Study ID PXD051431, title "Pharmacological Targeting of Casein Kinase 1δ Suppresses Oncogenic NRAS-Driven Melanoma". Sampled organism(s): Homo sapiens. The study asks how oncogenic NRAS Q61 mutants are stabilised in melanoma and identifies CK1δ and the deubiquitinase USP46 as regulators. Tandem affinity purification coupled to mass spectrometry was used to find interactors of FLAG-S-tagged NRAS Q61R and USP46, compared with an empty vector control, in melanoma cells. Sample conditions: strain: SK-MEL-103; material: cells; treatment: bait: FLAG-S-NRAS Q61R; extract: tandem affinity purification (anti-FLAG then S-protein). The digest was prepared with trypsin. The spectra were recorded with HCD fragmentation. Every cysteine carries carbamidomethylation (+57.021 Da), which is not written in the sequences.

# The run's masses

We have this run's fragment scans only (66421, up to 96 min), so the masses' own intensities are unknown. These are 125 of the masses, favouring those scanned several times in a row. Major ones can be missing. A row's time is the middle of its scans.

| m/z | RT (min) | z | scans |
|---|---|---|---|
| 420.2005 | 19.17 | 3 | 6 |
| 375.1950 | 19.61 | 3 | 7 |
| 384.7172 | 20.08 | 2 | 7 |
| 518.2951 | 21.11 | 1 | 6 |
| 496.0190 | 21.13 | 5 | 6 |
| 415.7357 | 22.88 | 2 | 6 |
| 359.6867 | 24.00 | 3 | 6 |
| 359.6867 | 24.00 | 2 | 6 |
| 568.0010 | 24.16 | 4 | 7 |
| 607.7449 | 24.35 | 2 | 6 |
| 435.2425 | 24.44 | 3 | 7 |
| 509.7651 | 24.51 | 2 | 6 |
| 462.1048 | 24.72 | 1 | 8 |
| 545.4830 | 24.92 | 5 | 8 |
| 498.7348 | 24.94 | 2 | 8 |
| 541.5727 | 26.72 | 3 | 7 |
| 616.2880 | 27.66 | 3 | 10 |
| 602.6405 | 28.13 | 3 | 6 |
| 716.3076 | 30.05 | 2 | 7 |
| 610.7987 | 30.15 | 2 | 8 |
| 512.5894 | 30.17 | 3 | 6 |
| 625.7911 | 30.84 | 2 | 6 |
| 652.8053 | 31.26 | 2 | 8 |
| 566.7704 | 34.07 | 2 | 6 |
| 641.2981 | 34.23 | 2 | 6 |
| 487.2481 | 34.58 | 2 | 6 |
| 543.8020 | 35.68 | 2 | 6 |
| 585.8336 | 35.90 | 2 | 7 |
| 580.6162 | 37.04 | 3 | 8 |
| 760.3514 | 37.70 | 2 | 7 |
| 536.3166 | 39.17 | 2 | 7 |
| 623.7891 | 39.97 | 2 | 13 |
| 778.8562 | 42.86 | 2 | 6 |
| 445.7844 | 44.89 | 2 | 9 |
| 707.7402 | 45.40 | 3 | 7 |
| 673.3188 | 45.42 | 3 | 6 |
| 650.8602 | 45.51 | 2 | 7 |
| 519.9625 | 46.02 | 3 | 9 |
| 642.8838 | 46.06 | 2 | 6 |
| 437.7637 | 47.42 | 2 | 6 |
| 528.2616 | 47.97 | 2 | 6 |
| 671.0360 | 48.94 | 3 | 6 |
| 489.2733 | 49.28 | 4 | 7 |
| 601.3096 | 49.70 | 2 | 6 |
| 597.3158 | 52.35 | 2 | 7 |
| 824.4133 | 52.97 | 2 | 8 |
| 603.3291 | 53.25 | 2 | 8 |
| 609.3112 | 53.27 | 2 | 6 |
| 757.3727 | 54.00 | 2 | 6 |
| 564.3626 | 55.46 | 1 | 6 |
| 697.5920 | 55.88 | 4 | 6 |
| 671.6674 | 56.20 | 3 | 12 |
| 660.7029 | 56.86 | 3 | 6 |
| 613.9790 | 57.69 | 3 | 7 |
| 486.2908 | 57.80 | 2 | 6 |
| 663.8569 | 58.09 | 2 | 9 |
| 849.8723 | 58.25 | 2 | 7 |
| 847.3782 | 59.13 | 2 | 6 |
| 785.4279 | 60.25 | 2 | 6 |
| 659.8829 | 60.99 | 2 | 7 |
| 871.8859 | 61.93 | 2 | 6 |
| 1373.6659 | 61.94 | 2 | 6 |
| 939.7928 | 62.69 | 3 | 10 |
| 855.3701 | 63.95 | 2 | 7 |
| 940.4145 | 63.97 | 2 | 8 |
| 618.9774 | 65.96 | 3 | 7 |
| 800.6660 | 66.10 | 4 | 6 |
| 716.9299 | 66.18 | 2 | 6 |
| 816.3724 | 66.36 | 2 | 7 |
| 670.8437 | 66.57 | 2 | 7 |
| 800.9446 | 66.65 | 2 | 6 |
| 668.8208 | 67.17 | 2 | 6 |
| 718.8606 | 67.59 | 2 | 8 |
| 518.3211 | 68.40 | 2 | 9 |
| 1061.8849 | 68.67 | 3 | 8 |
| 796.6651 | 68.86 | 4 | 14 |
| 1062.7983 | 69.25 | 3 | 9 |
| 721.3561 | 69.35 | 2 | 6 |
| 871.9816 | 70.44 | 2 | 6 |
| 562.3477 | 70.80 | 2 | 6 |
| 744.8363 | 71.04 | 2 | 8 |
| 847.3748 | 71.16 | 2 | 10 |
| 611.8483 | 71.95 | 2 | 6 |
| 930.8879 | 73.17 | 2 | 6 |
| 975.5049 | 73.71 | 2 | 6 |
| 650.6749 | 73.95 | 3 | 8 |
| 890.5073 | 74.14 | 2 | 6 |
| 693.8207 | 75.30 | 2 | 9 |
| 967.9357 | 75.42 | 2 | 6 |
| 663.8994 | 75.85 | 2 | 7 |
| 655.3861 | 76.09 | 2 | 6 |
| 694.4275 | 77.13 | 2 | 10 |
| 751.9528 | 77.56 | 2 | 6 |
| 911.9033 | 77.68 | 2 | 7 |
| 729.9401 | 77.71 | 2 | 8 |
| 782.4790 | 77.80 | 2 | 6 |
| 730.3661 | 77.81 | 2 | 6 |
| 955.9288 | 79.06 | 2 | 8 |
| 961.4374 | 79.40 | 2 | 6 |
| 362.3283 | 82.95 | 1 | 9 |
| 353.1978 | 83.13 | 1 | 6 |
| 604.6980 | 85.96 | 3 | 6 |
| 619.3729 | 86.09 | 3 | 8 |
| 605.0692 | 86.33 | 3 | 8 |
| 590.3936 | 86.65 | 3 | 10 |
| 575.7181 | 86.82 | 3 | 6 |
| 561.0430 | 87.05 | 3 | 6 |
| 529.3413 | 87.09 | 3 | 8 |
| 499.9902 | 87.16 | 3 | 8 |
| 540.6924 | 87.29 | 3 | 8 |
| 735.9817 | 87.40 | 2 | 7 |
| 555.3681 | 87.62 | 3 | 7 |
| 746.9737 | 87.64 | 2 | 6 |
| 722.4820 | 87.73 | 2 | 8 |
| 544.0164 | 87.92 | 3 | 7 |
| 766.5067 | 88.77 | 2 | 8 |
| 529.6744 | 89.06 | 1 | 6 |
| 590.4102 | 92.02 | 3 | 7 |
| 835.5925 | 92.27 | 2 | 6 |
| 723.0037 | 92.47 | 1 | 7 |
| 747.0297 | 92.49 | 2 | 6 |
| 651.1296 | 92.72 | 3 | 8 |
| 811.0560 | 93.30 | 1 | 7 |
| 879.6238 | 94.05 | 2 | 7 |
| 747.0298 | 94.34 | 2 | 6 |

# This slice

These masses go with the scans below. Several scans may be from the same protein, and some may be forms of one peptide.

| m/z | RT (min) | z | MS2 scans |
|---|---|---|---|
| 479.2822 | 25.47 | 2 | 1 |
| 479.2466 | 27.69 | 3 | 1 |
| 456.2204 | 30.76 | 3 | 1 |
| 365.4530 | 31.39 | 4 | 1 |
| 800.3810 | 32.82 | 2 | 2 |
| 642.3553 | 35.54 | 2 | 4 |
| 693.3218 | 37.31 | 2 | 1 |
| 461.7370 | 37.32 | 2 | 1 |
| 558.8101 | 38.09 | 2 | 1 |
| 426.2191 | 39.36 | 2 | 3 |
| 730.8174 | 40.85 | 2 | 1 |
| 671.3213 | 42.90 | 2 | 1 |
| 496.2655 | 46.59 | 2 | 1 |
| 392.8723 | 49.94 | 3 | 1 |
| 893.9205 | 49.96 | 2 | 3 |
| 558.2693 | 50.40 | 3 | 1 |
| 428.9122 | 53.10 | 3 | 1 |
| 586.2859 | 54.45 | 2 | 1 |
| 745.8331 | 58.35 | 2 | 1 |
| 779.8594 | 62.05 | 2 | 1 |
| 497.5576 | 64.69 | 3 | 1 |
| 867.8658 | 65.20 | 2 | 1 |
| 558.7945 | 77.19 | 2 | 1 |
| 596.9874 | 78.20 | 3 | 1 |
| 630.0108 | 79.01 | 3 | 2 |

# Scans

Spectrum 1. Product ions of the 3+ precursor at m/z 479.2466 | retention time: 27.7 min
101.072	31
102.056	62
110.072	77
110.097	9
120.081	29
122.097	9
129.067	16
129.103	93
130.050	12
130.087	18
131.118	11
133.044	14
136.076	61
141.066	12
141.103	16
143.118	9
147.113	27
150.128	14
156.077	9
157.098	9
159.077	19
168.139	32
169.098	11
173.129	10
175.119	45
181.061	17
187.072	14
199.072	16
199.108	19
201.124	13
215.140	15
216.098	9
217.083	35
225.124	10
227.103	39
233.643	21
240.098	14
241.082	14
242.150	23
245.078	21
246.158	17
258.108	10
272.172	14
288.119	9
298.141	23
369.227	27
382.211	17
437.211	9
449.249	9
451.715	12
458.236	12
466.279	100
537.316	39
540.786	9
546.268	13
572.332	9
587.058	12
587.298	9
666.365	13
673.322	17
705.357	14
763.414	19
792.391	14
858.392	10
Peak labels:
- y1 +R, 175.119
- y2 +P, 272.172
- y3 +P, 369.227
- y4 +P, 466.279
- y4++, 233.643
- y5 +A, 537.316
- y6 +E, 666.365
- y7 +P, 763.414
- y7++, 382.211
- b2 +LQ, 242.150
- b6, 673.322
- y4-NH3, 449.249
- b2-NH3, 225.124
- int PEA, 298.141
- imm(Q), 101.072
- imm(E), 102.056
What it could be:
1. LQSSQEPEAPPPR | 99%
Source protein: Melanoma-associated antigen D2 (MAGED2, Q9UNF1)

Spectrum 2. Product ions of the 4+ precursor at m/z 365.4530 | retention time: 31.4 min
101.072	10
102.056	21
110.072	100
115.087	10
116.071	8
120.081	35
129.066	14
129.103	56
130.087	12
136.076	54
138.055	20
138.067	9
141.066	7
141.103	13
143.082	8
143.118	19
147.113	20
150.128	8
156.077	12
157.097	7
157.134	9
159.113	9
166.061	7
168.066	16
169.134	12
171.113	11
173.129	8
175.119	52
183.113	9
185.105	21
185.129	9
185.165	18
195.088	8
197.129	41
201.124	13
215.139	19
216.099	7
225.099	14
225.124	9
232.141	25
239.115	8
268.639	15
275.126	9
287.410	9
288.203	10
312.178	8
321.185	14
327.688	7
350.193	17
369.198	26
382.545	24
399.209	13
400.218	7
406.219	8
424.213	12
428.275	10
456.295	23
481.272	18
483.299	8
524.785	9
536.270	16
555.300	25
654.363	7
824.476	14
Peak labels:
- y1 +R, 175.119
- y2 +G, 232.141
- y3 +H, 369.198
- y3++, 185.105
- y5 +SV, 555.300
- y6 +V, 654.363
- y6++, 327.688
- y8 +GL, 824.476
- y9++ +H, 481.272
- y9+++, 321.185
- y10++ +S, 524.785
- y10+++, 350.193
- y11+++ +P, 382.545
- y12+++ +A, 406.219
- b2-H2O, 225.124
- a1, 102.056
- a2, 215.139
- imm(H), 110.072
What it could be:
1. ELAPSHGLVSVHGR | 99%
Source protein: ATP-binding cassette sub-family C member 4 (ABCC4, O15439)

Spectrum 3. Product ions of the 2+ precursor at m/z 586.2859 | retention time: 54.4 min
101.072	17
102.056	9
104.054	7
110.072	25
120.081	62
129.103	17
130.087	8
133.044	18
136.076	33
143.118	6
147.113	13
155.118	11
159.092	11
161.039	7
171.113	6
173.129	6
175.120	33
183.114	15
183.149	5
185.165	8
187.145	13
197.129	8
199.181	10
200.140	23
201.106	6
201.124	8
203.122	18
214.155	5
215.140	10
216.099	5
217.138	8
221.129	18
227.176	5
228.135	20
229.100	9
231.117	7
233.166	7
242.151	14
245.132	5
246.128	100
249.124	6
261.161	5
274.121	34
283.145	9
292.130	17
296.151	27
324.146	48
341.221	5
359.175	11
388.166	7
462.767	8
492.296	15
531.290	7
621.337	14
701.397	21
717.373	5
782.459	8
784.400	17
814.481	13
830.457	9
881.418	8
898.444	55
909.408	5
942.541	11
Peak labels:
- y1 +R, 175.120
- y4 +AFV, 492.296
- y5 +E, 621.337
- y6 +Y, 784.400
- y7 +N, 898.444
- b2 +CI, 274.121
- b3 +N, 388.166
- y7-NH3, 881.418
- a1, 133.044
- a2, 246.128
- int IN-CO, 200.140
- int IN, 228.135
- imm(E), 102.056
- imm(F), 120.081
- imm(Y), 136.076
What it could be:
1. CINYEAFVR | 99%
Source protein: Myosin light polypeptide 6 (MYL6, P60660)

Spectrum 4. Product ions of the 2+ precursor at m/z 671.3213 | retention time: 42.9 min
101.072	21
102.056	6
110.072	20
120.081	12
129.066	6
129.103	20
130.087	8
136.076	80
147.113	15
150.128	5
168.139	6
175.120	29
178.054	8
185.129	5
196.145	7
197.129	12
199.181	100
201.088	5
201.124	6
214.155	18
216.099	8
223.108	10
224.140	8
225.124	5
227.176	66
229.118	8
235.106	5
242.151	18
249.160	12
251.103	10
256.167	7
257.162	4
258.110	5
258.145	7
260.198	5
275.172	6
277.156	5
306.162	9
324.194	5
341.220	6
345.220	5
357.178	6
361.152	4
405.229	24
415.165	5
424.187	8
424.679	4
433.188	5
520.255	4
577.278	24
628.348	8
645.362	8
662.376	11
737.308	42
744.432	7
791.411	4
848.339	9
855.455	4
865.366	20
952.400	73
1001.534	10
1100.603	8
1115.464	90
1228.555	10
Peak labels:
- y1 +R, 175.120
- y2 +M, 306.162
- y3 +V, 405.229
- y4 +D, 520.255
- y5 +G, 577.278
- y6 +C, 737.308
- y7 +Q, 865.366
- y7++, 433.188
- y8 +S, 952.400
- y9 +Y, 1115.464
- y10 +L, 1228.555
- b2 +IL, 227.176
- y7-NH3, 848.339
- y7-H2O++, 424.187
- y7-NH3++, 424.679
- a2, 199.181
- int SQ, 216.099
- int YS-CO, 223.108
- int LY-CO, 249.160
- int YS, 251.103
- int LY, 277.156
- imm(Q), 101.072
- imm(Y), 136.076
What it could be:
1. ILYSQCGDVMR | 99%
Source protein: Myosin light polypeptide 6 (MYL6, P60660) (or a close relative)

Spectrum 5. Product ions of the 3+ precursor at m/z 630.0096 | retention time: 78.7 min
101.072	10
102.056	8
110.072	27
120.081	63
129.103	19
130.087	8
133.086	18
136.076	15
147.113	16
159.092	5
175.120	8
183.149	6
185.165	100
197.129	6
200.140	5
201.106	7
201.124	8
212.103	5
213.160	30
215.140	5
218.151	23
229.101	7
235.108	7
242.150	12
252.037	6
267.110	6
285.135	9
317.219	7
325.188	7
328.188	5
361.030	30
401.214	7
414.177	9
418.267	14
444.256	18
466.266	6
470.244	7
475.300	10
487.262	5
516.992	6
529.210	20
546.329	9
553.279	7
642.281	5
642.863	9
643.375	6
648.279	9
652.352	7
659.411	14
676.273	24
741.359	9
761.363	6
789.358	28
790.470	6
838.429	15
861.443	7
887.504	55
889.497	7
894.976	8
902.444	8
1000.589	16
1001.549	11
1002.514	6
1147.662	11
Peak labels:
- y1 +K, 147.113
- y2 +A, 218.151
- y3 +V, 317.219
- y4 +T, 418.267
- y5 +Q, 546.329
- y6 +L, 659.411
- y8 +PM, 887.504
- y8++, 444.256
- y9 +L, 1000.589
- y10 +F, 1147.662
- y11++ +H, 642.863
- y14++ +DFE, 838.429
- y15++ +L, 894.976
- b2 +VL, 213.160
- b3 +D, 328.188
- b6 +FEH, 741.359
- y1-H2O, 129.103
- y1-NH3, 130.087
- y2-H2O, 200.140
- y2-NH3, 201.124
- a2, 185.165
- int PM-CO, 201.106
- int PM, 229.101
- int LQ, 242.150
- int EH, 267.110
- int HF, 285.135
- int FEH, 414.177
- int PMLQ, 470.244
- imm(Q), 101.072
- imm(E), 102.056
- imm(H), 110.072
- imm(F), 120.081
What it could be:
1. VLDFEHFLPMLQTVAK | 99%
Source protein: Myosin light polypeptide 6 (MYL6, P60660)

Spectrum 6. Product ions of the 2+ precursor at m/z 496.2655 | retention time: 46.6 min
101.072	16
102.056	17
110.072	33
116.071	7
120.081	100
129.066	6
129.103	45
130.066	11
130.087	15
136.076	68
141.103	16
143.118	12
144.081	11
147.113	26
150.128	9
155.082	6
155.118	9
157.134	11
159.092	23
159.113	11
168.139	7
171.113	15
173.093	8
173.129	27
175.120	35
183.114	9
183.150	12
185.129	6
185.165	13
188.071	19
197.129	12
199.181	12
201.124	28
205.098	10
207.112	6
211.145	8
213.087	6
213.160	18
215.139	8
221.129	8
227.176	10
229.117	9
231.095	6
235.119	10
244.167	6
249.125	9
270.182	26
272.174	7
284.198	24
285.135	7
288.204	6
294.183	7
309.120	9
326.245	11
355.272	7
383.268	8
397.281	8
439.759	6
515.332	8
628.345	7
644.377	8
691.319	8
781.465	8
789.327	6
Peak labels:
- y1 +R, 175.120
- y4 +QLV, 515.332
- y5 +E, 644.377
- a1, 102.056
- a2, 173.093
- imm(Q), 101.072
- imm(F), 120.081
What it could be:
1. EAFEQLVR | 45%
Source protein: Ras-related protein R-Ras (RRAS, P10301), if the peptide is right

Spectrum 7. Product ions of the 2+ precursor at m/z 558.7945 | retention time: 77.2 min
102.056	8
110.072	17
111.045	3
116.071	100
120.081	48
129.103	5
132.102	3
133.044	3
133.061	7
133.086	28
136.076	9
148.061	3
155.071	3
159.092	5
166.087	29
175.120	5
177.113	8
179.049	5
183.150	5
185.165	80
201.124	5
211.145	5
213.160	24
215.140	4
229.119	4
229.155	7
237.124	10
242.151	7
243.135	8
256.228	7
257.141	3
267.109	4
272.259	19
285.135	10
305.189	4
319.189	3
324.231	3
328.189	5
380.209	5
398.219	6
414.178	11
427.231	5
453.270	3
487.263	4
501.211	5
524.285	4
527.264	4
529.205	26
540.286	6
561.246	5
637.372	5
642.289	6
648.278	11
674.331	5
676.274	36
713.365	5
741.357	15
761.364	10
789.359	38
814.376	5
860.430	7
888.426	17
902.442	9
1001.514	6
Relative to scan 5, the neutral mass is about 771.43 Da lighter. Recurring here: scan 5's b2, b3 and b6. Shifted by that mass, divided by the ion's charge: scan 5's y8 to 116.071 (y1 here), y9 to 229.155 (y2 here), y11++ to 257.141 (y4++ here).
Peak labels:
- y1 +P, 116.071
- y2 +L, 229.155
- y4++ +HF, 257.141
- b2 +VL, 213.160
- b3 +D, 328.189
- b6 +FEH, 741.357
- b7 +F, 888.426
- b8 +L, 1001.514
- y2-H2O, 211.145
- a2, 185.165
- a6, 713.365
- a7, 860.430
- int LD-CO, 201.124
- int LD, 229.119
- int EH, 267.109
- int HF, 285.135
- int HFL, 398.219
- int FEH, 414.178
- int EHFL, 527.264
- int DFEH, 529.205
- int FEHF, 561.246
- imm(E), 102.056
- imm(H), 110.072
- imm(F), 120.081
What it could be:
1. VLDFEHFLP | 98%
Source protein: Myosin light polypeptide 6 (MYL6, P60660)

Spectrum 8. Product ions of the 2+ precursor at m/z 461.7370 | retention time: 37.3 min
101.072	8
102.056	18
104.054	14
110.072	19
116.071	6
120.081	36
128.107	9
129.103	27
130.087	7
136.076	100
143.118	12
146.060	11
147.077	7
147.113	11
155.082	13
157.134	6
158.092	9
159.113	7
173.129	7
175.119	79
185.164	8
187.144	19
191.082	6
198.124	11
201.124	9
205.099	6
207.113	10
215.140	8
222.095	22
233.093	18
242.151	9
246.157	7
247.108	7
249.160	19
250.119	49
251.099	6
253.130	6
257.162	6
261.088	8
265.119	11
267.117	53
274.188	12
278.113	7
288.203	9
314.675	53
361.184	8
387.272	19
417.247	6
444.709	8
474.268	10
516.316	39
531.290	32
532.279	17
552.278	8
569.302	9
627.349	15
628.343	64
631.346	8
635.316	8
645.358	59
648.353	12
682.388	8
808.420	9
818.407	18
Peak labels:
- y1 +R, 175.119
- y2 +V, 274.188
- y3 +L, 387.272
- y4 +E, 516.316
- y5 +E, 645.358
- y6 +Y, 808.420
- b2 +NY, 278.113
- y1-NH3, 158.092
- y2-NH3, 257.162
- y5-H2O, 627.349
- b2-NH3, 261.088
- a2, 250.119
- imm(E), 102.056
- imm(Y), 136.076
What it could be:
1. NYEELVR | 99%
Source protein: a variant or close relative of Myosin light polypeptide 6 (MYL6, P60660)

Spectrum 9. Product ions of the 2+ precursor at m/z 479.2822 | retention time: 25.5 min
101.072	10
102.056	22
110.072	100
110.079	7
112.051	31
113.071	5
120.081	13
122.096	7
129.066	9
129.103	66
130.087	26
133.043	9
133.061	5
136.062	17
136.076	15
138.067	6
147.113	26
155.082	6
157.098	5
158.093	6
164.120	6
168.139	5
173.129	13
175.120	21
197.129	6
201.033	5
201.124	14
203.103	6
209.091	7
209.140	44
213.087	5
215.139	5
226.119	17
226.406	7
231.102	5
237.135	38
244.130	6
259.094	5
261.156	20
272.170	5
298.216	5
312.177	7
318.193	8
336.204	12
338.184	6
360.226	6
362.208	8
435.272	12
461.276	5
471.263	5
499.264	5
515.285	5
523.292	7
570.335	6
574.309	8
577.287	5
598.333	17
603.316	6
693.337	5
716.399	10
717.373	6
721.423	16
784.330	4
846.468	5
Peak labels:
- y1 +K, 147.113
- y2 +N, 261.156
- y3 +V, 360.226
- y4 +Y, 523.292
- y6 +VV, 721.423
- b2 +HV, 237.135
- b3 +V, 336.204
- b4 +V, 435.272
- b5 +Y, 598.333
- y1-H2O, 129.103
- y1-NH3, 130.087
- y2-NH3, 244.130
- b3-H2O, 318.193
- a2, 209.140
- int VVV, 298.216
- int VVY, 362.208
- int VVVY, 461.276
- imm(H), 110.072
- imm(Y), 136.076
What it could be:
1. HVVVYVNK | 99%
Source protein: Elongation factor Tu, mitochondrial (TUFM, P49411)

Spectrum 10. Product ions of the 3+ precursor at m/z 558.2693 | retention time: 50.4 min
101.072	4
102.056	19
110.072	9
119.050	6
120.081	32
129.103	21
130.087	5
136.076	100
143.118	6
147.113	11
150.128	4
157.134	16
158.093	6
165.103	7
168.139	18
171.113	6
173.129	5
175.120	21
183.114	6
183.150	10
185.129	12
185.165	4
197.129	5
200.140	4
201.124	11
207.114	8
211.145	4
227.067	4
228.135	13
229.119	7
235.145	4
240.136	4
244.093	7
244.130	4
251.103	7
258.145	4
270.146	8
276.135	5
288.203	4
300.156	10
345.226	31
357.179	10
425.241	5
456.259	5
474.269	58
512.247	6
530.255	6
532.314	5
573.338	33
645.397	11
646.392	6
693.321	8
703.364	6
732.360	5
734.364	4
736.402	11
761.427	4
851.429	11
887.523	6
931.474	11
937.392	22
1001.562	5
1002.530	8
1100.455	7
Peak labels:
- y1 +R, 175.120
- y2 +L, 288.203
- y3 +G, 345.226
- y4 +E, 474.269
- y5 +V, 573.338
- y6 +Y, 736.402
- y7 +D, 851.429
- b2 +KD, 244.130
- b5 +QGT, 530.255
- b6 +Y, 693.321
- b8 +ED, 937.392
- b9 +Y, 1100.455
- y1-NH3, 158.093
- y4-H2O, 456.259
- b5-H2O, 512.247
- int GL-CO, 143.118
- int GL, 171.113
- int VE-CO, 201.124
- int VE, 229.119
- int DQ, 244.093
- int EGL, 300.156
- imm(Q), 101.072
- imm(E), 102.056
- imm(Y), 136.076
What it could be:
1. KDQGTYEDYVEGLR | 99%
Source protein: Myosin light polypeptide 6 (MYL6, P60660)

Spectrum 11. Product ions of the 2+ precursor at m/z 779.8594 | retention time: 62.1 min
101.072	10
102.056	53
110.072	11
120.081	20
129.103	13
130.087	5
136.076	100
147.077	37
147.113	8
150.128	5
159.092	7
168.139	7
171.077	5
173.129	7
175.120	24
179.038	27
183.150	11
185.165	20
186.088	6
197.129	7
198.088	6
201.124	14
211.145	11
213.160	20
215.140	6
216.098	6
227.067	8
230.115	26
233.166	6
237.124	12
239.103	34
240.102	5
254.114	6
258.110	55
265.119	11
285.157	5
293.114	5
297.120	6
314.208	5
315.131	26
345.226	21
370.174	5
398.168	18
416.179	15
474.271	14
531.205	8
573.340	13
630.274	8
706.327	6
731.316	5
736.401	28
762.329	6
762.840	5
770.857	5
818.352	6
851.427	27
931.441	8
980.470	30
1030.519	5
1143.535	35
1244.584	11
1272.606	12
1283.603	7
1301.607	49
Peak labels: no ion series assigned
What it could be: unidentified

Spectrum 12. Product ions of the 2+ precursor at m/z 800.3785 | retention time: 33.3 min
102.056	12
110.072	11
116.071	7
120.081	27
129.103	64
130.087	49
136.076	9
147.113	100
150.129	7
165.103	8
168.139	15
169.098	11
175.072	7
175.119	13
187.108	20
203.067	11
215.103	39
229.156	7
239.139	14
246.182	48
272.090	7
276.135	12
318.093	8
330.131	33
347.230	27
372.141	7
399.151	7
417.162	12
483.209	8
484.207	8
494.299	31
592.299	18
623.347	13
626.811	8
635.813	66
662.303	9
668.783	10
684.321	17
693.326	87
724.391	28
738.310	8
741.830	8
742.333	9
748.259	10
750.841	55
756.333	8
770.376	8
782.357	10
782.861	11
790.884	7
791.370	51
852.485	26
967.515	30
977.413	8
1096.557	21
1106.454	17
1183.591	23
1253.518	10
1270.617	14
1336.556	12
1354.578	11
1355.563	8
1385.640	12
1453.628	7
Peak labels:
- y1 +K, 147.113
- y2 +V, 246.182
- y3 +T, 347.230
- y4 +F, 494.299
- y5 +E, 623.347
- y6 +T, 724.391
- y7 +K, 852.485
- y8 +D, 967.515
- y9 +E, 1096.557
- y10 +S, 1183.591
- y10++, 592.299
- y11 +S, 1270.617
- y11++, 635.813
- y12 +D, 1385.640
- y12++, 693.326
- y13++ +D, 750.841
- b2 +VD, 215.103
- b3 +D, 330.131
- b4 +S, 417.162
- b7 +SED, 748.259
- b9 +KT, 977.413
- b10 +E, 1106.454
- b11 +F, 1253.518
- b12 +T, 1354.578
- b13 +V, 1453.628
- y1-H2O, 129.103
- y1-NH3, 130.087
- y2-NH3, 229.156
- y11-H2O++, 626.811
- y12-H2O++, 684.321
- y13-H2O++, 741.830
- y13-NH3++, 742.333
- b4-H2O, 399.151
- b12-H2O, 1336.556
- b12-H2O++, 668.783
- a2, 187.108
- prec-H2O++, 791.370
- int SS, 175.072
- int DS, 203.067
- int DDS, 318.093
- imm(E), 102.056
- imm(F), 120.081
What it could be:
1. VDDSSEDKTEFTVK | 99%
Source protein: Alanine--tRNA ligase, cytoplasmic (AARS1, P49588)

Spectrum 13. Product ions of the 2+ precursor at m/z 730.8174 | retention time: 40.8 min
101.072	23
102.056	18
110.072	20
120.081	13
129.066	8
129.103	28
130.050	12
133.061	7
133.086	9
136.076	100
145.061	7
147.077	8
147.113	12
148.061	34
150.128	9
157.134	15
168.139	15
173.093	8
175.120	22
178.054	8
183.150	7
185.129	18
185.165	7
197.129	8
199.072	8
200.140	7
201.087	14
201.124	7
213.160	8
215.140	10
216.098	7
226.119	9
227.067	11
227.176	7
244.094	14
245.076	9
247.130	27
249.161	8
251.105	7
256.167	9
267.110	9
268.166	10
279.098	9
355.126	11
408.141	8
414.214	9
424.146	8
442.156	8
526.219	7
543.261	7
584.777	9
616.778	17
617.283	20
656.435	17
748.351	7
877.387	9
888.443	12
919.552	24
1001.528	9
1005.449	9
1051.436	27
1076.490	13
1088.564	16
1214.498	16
Peak labels:
- y1 +E, 148.061
- y2 +V, 247.130
- b9, 1051.436
- b9++, 526.219
- b10 +Y, 1214.498
- y1-H2O, 130.050
- b2-NH3, 226.119
- int YED, 408.141
- imm(Q), 101.072
- imm(E), 102.056
- imm(Y), 136.076
What it could be:
1. NKDQGTYEDYVE | 80%
Source protein: Myosin light polypeptide 6 (MYL6, P60660), if the peptide is right

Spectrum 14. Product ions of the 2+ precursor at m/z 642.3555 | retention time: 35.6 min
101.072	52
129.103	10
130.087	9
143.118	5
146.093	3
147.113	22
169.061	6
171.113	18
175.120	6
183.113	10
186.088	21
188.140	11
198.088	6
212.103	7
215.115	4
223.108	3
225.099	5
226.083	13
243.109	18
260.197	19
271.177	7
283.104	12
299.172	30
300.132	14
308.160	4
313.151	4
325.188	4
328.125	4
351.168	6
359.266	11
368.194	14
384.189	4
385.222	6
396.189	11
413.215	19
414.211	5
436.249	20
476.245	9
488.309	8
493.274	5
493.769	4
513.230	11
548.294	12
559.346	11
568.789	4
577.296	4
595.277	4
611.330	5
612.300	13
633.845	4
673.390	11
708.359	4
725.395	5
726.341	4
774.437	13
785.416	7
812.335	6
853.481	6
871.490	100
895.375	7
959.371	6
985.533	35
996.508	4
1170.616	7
Peak labels:
- y1 +K, 147.113
- y2 +L, 260.197
- y3 +V, 359.266
- y4 +E, 488.309
- y5 +A, 559.346
- y6 +N, 673.390
- y7 +T, 774.437
- y8 +P, 871.490
- y8++, 436.249
- y9 +N, 985.533
- y9++, 493.274
- y11 +GQ, 1170.616
- b2 +LG, 171.113
- b3 +Q, 299.172
- b4 +N, 413.215
- y1-H2O, 129.103
- y1-NH3, 130.087
- y8-H2O, 853.481
- y10-H2O++, 548.294
- y11-NH3++, 577.296
- b4-NH3, 396.189
- a2, 143.118
- a3, 271.177
- a4, 385.222
- prec-NH3++, 633.845
- int GQ, 186.088
- int NP, 212.103
- int QN-CO, 215.115
- int QN, 243.109
- int GQN, 300.132
- int NPT, 313.151
- int PTNA, 384.189
- int PTNAE, 513.230
- int PTNAEV, 612.300
- imm(Q), 101.072
What it could be:
1. LGQNPTNAEVLK | 99%
Source protein: Myosin light polypeptide 6 (MYL6, P60660) (or a close relative)

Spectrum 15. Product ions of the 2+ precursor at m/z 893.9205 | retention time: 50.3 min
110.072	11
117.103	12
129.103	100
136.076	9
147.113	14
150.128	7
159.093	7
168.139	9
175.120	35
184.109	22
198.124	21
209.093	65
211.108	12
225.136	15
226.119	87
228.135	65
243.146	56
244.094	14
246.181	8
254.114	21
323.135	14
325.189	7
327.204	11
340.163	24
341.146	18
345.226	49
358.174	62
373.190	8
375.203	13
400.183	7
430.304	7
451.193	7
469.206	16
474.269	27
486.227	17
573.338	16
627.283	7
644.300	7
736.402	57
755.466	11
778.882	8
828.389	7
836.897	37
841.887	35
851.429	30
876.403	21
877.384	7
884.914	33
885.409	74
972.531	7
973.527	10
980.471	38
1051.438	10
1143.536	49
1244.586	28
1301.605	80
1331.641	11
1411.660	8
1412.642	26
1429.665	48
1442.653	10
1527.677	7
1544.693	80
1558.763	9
Relative to scan 10, this peptide measures about 114.04 Da heavier. Recurring here: scan 10's y1, y3, y4, y5, y6 and y7. Shifted by that mass: scan 10's b2 to 358.174 (b3 here), b5 to 644.300 (b6 here), b8 to 1051.438 (b9 here).
Peak labels:
- y1 +R, 175.120
- y3 +GL, 345.226
- y4 +E, 474.269
- y5 +V, 573.338
- y6 +Y, 736.402
- y7 +D, 851.429
- y8 +E, 980.471
- y9 +Y, 1143.536
- y10 +T, 1244.586
- y11 +G, 1301.605
- y12 +Q, 1429.665
- y13 +D, 1544.693
- y14++ +K, 836.897
- b2 +NK, 243.146
- b3 +D, 358.174
- b4 +Q, 486.227
- b6 +GT, 644.300
- b9 +YED, 1051.438
- y12-H2O, 1411.660
- y12-NH3, 1412.642
- y13-NH3, 1527.677
- y14-NH3++, 828.389
- b2-H2O, 225.136
- b2-NH3, 226.119
- b3-H2O, 340.163
- b3-NH3, 341.146
- b4-NH3, 469.206
- prec-H2O++, 884.914
- prec-NH3++, 885.409
- int DQ, 244.094
- imm(Y), 136.076
What it could be:
1. NKDQGTYEDYVEGLR | 99%
Source protein: Myosin light polypeptide 6 (MYL6, P60660)

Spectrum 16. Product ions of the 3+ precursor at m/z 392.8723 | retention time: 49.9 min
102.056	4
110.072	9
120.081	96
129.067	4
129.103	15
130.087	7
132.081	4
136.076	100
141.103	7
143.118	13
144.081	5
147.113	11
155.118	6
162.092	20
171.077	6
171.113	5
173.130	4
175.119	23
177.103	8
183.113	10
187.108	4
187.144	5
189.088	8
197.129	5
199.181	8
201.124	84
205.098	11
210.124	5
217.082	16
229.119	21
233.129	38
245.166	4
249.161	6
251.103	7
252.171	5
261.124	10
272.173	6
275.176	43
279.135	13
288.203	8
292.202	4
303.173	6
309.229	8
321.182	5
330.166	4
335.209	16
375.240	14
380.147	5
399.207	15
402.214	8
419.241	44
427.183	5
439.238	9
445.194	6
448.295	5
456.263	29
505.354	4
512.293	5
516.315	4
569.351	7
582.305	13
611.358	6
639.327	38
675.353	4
Peak labels:
- y1 +R, 175.119
- y2 +L, 288.203
- b2 +TV, 201.124
- b3 +E, 330.166
- b4 +D, 445.194
- b2-H2O, 183.113
- b4-H2O, 427.183
- a2, 173.130
- imm(E), 102.056
What it could be:
1. TVEDVM[Oxidation]TPLR | 98%
Source protein: Metal transporter CNNM2 (CNNM2, Q9H8M5)

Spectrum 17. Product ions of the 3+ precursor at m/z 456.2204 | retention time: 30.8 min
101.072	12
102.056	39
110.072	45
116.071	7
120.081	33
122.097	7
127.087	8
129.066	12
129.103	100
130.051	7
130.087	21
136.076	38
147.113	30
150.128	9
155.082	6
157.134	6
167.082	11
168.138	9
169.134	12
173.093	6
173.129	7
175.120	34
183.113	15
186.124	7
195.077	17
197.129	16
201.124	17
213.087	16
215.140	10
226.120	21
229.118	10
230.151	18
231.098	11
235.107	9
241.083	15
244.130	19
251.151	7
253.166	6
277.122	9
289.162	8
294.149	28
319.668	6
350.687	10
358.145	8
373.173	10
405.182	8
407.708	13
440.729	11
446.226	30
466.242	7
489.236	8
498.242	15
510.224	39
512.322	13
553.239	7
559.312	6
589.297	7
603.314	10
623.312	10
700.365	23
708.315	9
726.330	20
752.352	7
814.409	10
Peak labels:
- y1 +K, 147.113
- y2 +M[Oxidation], 294.149
- y4 +SE, 510.224
- y5 +I, 623.312
- y6 +E, 752.352
- y7++ +K, 440.729
- y8++ +D, 498.242
- y1-H2O, 129.103
- y1-NH3, 130.087
- y2-CH4SO, 230.151
- y2-NH3, 277.122
- y3-H2O, 405.182
- y4-CH4SO, 446.226
- y5-CH4SO, 559.312
- y8-CH4SO++, 466.242
- y8-H2O++, 489.236
- b2-H2O, 241.083
- b6-H2O, 726.330
- a1, 102.056
- a2, 231.098
- int DKE, 373.173
What it could be:
1. EEIDKEISEM[Oxidation]K | 99%
Source protein: Actin-related protein 2/3 complex subunit 4 (ARPC4, P59998)

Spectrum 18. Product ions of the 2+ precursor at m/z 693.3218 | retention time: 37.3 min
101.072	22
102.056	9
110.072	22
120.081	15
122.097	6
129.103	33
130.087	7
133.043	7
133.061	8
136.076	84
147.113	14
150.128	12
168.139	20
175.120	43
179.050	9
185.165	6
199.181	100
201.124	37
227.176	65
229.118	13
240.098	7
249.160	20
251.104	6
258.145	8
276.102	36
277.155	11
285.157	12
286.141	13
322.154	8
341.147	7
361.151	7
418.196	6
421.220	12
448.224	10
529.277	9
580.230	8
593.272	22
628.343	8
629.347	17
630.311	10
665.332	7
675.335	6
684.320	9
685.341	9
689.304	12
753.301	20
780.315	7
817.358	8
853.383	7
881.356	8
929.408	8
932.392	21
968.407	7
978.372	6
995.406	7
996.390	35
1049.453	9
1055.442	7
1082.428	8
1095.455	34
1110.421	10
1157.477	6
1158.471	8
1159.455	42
Against scan 4, this peptide measures about 44.00 Da heavier. Shared peaks include scan 4's b2 and y1. Shifted by that mass: that scan's y8 to 996.390, y9 to 1159.455.
Peak labels:
- y1 +R, 175.120
- y2 +M[Oxidation], 322.154
- y3 +V, 421.220
- y5 +GD, 593.272
- y6 +C, 753.301
- y7 +Q, 881.356
- y8 +S[Formyl], 996.390
- y9 +Y, 1159.455
- y9++, 580.230
- b2 +IL, 227.176
- y5-CH4SO, 529.277
- y6-CH4SO, 689.304
- y7-CH4SO, 817.358
- y8-CH4SO, 932.392
- y8-H2O, 978.372
- y9-CH4SO, 1095.455
- a2, 199.181
- int LY-CO, 249.160
- int LY, 277.155
- imm(Q), 101.072
- imm(C(cam)), 133.043
- imm(Y), 136.076
What it could be:
1. ILYS[Formyl]QCGDVM[Oxidation]R | 90%
Source protein: Myosin light polypeptide 6 (MYL6, P60660) (or a close relative)

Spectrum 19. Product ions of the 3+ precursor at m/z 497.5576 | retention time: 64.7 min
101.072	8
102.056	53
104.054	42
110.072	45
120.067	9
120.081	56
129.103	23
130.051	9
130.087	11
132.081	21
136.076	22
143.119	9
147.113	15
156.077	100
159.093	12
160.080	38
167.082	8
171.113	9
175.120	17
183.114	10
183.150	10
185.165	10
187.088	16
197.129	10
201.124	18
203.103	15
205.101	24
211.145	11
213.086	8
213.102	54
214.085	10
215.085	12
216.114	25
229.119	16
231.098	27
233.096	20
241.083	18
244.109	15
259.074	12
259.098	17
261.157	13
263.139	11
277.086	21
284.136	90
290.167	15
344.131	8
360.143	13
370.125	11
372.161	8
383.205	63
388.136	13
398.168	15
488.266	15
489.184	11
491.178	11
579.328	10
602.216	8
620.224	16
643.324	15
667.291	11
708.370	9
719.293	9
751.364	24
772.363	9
Peak labels:
- y1 +H, 156.077
- y2 +G, 213.102
- y3 +A, 284.136
- y4 +V, 383.205
- y6 +M[Oxidation]L, 643.324
- y7 +E, 772.363
- b2 +MT, 233.096
- b4 +EE, 491.178
- b5 +E, 620.224
- b6 +V, 719.293
- y6-CH4SO, 579.328
- y7-CH4SO, 708.370
- b2-H2O, 215.085
- b3-H2O, 344.131
- b5-H2O, 602.216
- a2, 205.101
- int VA-CO, 143.119
- int VA, 171.113
- int EV-CO, 201.124
- int TE-CO, 203.103
- int TE-H2O, 213.086
- int EV, 229.119
- int TE, 231.098
- int EM[Oxidation]-H2O, 259.074
- int EM[Oxidation], 277.086
- int TEE, 360.143
- int EEE-H2O, 370.125
- int EEE, 388.136
- int TEEE, 489.184
- imm(E), 102.056
- imm(M), 104.054
- imm(H), 110.072
What it could be:
1. MTEEEVEM[Oxidation]LVAGH | 99%
Source protein: Myosin light polypeptide 6 (MYL6, P60660)

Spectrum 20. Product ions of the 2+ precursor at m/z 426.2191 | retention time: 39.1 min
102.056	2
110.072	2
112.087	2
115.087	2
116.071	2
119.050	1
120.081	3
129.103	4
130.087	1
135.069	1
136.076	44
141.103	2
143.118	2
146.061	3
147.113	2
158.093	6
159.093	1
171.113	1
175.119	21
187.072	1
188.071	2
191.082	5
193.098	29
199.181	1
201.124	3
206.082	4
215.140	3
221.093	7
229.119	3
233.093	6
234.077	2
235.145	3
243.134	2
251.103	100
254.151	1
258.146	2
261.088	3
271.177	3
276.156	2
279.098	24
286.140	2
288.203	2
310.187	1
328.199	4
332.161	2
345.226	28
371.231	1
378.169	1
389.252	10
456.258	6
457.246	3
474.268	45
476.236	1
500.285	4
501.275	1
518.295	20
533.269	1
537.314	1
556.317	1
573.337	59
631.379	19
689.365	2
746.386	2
Against scan 10, this peptide measures about 821.36 Da lighter. The peaks in common include scan 10's y1, y2, y3, y4 and y5. Moved by the same mass: scan 10's b9 to 279.098 (b2 here).
Peak labels:
- y1 +R, 175.119
- y2 +L, 288.203
- y3 +G, 345.226
- y4 +E, 474.268
- y5 +V, 573.337
- b2 +DY, 279.098
- b3 +V, 378.169
- y1-NH3, 158.093
- y2-NH3, 271.177
- y3-NH3, 328.199
- y4-H2O, 456.258
- y4-NH3, 457.246
- b2-H2O, 261.088
- a2, 251.103
- int GL-CO, 143.118
- int GL, 171.113
- int EG, 187.072
- int VE-CO, 201.124
- int VE, 229.119
- int VEG, 286.140
- imm(E), 102.056
- imm(R-NH3), 112.087
- imm(Y), 136.076
What it could be:
1. DYVEGLR | 99%
Source protein: Myosin light polypeptide 6 (MYL6, P60660)

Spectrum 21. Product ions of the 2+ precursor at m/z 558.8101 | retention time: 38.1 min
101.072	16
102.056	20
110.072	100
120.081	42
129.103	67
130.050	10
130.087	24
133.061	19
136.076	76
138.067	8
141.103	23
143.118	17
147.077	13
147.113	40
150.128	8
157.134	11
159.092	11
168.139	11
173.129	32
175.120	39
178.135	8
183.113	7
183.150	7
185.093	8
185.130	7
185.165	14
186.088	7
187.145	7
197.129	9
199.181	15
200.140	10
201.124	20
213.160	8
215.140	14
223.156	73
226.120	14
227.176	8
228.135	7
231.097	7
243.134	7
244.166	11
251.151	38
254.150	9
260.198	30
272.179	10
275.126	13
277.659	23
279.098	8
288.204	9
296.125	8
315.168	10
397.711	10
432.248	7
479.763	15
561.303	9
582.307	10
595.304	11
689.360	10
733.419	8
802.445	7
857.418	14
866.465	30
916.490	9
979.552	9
Peak labels:
- y1 +K, 147.113
- y2 +L, 260.198
- y4 +GD, 432.248
- y8, 866.465
- y9 +I, 979.552
- b2 +HI, 251.151
- b8, 857.418
- y1-H2O, 129.103
- y1-NH3, 130.087
- a2, 223.156
- imm(H), 110.072
- imm(Y), 136.076
What it could be:
1. HIGTIYGDLK | 99%
Source protein: Alanine--tRNA ligase, cytoplasmic (AARS1, P49588)

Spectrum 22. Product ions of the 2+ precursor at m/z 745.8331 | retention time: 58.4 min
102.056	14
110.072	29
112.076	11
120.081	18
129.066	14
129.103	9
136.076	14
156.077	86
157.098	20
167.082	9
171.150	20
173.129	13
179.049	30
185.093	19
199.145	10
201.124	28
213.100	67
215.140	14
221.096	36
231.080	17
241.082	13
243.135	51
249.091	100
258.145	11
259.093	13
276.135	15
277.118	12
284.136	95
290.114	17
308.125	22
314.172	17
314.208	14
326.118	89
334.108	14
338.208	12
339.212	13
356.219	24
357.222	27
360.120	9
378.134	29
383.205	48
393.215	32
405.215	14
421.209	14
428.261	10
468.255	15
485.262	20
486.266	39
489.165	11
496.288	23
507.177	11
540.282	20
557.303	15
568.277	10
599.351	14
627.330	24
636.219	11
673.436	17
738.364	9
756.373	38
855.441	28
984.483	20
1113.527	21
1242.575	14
The same neutral mass as scan 19, at another charge, but 6 min earlier. A modification may sit on another residue here, which would move the fragments between the two sites. Shared peaks include scan 19's y1, y2, y3 and y4.
Peak labels:
- y1 +H, 156.077
- y2 +G, 213.100
- y3 +A, 284.136
- y4 +V, 383.205
- y5 +L, 496.288
- y6 +M, 627.330
- y6++, 314.172
- y7 +E, 756.373
- y8 +V, 855.441
- y9 +E, 984.483
- y10 +E, 1113.527
- y11 +E, 1242.575
- b2 +M[Oxidation]T, 249.091
- b3 +E, 378.134
- b4 +E, 507.177
- b5 +E, 636.219
- y7-H2O, 738.364
- b2-CH4SO, 185.093
- b2-H2O, 231.080
- b3-H2O, 360.120
- b4-H2O, 489.165
- a2, 221.096
- int AG, 129.066
- int EE-H2O, 241.082
- int EE, 259.093
- imm(E), 102.056
- imm(H), 110.072
What it could be:
1. M[Oxidation]TEEEVEMLVAGH | 99%
Source protein: Myosin light polypeptide 6 (MYL6, P60660)

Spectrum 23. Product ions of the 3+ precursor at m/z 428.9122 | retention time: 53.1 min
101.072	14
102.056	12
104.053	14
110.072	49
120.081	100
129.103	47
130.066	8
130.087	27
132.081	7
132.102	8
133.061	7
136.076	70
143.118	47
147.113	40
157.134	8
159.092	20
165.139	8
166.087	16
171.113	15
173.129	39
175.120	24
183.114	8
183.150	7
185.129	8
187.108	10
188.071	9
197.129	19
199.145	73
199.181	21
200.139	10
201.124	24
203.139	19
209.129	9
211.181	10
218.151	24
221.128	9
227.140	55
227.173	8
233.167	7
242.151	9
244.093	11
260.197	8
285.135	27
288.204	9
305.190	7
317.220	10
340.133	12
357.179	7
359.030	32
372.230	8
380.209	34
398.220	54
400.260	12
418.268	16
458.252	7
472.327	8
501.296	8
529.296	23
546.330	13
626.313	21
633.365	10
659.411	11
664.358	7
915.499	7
Relative to scan 5, the neutral mass is about 603.29 Da lighter. The peaks in common include scan 5's y1, y2, y3, y4, y5 and y6.
Peak labels:
- y1 +K, 147.113
- y2 +A, 218.151
- y3 +V, 317.220
- y4 +T, 418.268
- y5 +Q, 546.330
- y6 +L, 659.411
- b2 +HF, 285.135
- b3 +L, 398.220
- b5 +PM, 626.313
- y1-H2O, 129.103
- y1-NH3, 130.087
- y2-H2O, 200.139
- y2-NH3, 201.124
- y4-H2O, 400.260
- y5-NH3, 529.296
- b3-H2O, 380.209
- imm(Q), 101.072
- imm(M), 104.053
- imm(H), 110.072
- imm(F), 120.081
What it could be:
1. HFLPMLQTVAK | 99%
Source protein: Myosin light polypeptide 6 (MYL6, P60660)

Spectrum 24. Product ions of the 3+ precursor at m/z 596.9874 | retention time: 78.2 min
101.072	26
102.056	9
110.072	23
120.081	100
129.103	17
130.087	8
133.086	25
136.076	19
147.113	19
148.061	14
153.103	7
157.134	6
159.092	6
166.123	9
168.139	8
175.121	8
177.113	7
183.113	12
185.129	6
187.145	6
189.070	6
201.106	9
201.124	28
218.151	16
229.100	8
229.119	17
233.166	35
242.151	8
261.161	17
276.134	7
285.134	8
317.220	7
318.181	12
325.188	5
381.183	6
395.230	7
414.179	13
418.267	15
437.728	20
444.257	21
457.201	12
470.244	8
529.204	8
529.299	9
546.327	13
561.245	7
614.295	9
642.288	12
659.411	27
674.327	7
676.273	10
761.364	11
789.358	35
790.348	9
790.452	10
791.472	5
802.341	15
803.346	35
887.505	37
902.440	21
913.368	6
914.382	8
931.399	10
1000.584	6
Compared with scan 5, this peptide measures about 99.07 Da lighter. Recurring here: that scan's y2, y3, y4, y5, y6, y8, y8++ and y9. Moved by the same mass: that scan's b3 to 229.119 (b2 here), b6 to 642.288 (b5 here).
Peak labels:
- y1 +K, 147.113
- y2 +A, 218.151
- y3 +V, 317.220
- y4 +T, 418.267
- y5 +Q, 546.327
- y6 +L, 659.411
- y7 +M, 790.452
- y8 +P, 887.505
- y8++, 444.257
- y9 +L, 1000.584
- b2 +LD, 229.119
- b5 +FEH, 642.288
- b6 +F, 789.358
- b7 +L, 902.440
- y1-H2O, 129.103
- y1-NH3, 130.087
- y5-NH3, 529.299
- a2, 201.124
- a5, 614.295
- a6, 761.364
- int PM-CO, 201.106
- int PM, 229.100
- int FL-CO, 233.166
- int LQ, 242.151
- int FL, 261.161
- int HF, 285.134
- int FEH, 414.179
- int PMLQ, 470.244
- int DFEH, 529.204
- int FEHF, 561.245
- imm(Q), 101.072
- imm(E), 102.056
- imm(H), 110.072
- imm(F), 120.081
What it could be:
1. LDFEHFLPMLQTVAK | 99%
Source protein: Myosin light polypeptide 6 (MYL6, P60660)

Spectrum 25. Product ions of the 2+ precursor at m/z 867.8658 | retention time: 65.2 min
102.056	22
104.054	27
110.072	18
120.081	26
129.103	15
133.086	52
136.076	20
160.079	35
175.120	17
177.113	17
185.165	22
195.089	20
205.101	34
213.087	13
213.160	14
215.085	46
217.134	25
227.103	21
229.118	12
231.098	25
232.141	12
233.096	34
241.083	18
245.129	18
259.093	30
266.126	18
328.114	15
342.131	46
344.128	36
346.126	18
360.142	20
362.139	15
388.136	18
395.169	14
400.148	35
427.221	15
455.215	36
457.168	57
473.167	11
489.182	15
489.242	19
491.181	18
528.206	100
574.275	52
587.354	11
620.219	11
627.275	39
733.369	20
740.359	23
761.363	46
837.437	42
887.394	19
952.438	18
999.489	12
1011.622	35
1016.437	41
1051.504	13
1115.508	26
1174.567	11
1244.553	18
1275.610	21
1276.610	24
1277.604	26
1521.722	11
Against scan 22, this peptide measures about 244.07 Da heavier. Moved by the same mass: scan 22's y1 to 400.148 (y3 here), y2 to 457.168 (y4 here), y3 to 528.206 (y5 here), y4 to 627.275 (y6 here), y5 to 740.359 (y7 here).
Peak labels:
- y3 +HED, 400.148
- y4 +G, 457.168
- y5 +A, 528.206
- y6 +V, 627.275
- y7 +L, 740.359
- y8 +M[Oxidation], 887.394
- y9 +E, 1016.437
- y10 +V, 1115.508
- y11 +E, 1244.553
- b2 +MT, 233.096
- b3 +E, 362.139
- b4 +E, 491.181
- b5 +E, 620.219
- y9-CH4SO, 952.438
- y10-CH4SO, 1051.504
- b2-H2O, 215.085
- b3-H2O, 344.128
- b4-H2O, 473.167
- a2, 205.101
- int AGH, 266.126
- int TEE-H2O, 342.131
- int TEE, 360.142
- int EEE, 388.136
- int AGHE, 395.169
- int TEEE, 489.182
- int VEM[Oxidation]L, 489.242
- imm(E), 102.056
- imm(M), 104.054
- imm(H), 110.072
What it could be:
1. MTEEEVEM[Oxidation]LVAGHED | 99%
Source protein: Myosin light polypeptide 6 (MYL6, P60660)

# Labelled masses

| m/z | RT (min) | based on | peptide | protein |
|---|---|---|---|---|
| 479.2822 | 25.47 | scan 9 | HVVVYVNK | TUFM |
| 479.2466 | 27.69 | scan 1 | LQSSQEPEAPPPR | MAGED2 |
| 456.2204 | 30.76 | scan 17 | EEIDKEISEM[Oxidation]K | ARPC4 |
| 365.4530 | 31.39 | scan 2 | ELAPSHGLVSVHGR | ABCC4 |
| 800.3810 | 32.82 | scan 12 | VDDSSEDKTEFTVK | AARS1 |
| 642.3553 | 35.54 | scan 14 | LGQNPTNAEVLK | MYL6 (or a close relative) |
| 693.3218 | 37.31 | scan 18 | ILYS[Formyl]QCGDVM[Oxidation]R | MYL6 (or a close relative) |
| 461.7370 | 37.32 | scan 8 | NYEELVR | a variant or close relative of MYL6 |
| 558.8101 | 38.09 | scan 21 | HIGTIYGDLK | AARS1 |
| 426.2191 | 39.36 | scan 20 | DYVEGLR | MYL6 |
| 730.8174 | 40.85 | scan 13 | NKDQGTYEDYVE (uncertain) | MYL6, if the peptide is right |
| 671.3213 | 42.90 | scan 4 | ILYSQCGDVMR | MYL6 (or a close relative) |
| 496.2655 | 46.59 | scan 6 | EAFEQLVR (only a guess) | RRAS, if the peptide is right |
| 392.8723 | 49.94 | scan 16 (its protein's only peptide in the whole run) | TVEDVM[Oxidation]TPLR | CNNM2 (rests on one peptide) |
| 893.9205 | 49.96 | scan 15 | NKDQGTYEDYVEGLR | MYL6 |
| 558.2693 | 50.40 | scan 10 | KDQGTYEDYVEGLR | MYL6 |
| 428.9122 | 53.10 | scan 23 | HFLPMLQTVAK | MYL6 |
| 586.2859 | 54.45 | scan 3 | CINYEAFVR | MYL6 |
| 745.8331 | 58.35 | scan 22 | M[Oxidation]TEEEVEMLVAGH | MYL6 |
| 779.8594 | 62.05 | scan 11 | unknown | - |
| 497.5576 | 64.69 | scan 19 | MTEEEVEM[Oxidation]LVAGH | MYL6 |
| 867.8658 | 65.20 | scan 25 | MTEEEVEM[Oxidation]LVAGHED | MYL6 |
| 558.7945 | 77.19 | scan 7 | VLDFEHFLP | MYL6 |
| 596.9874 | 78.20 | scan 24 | LDFEHFLPMLQTVAK | MYL6 |
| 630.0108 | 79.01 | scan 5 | VLDFEHFLPMLQTVAK | MYL6 |

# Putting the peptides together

- Scans 3, 4, 5, 7, 8, 10, 14, 15, 18, 19, 20, 22, 23, 24 and 25: 13 peptides of Myosin light polypeptide 6 (MYL6, P60660) or of its close relatives. Scan 13 may belong here too.
- Scans 12 and 21: 2 peptides of Alanine--tRNA ligase, cytoplasmic (AARS1, P49588). These scans cover residues 551-564 and 575-584 of its 968 residues.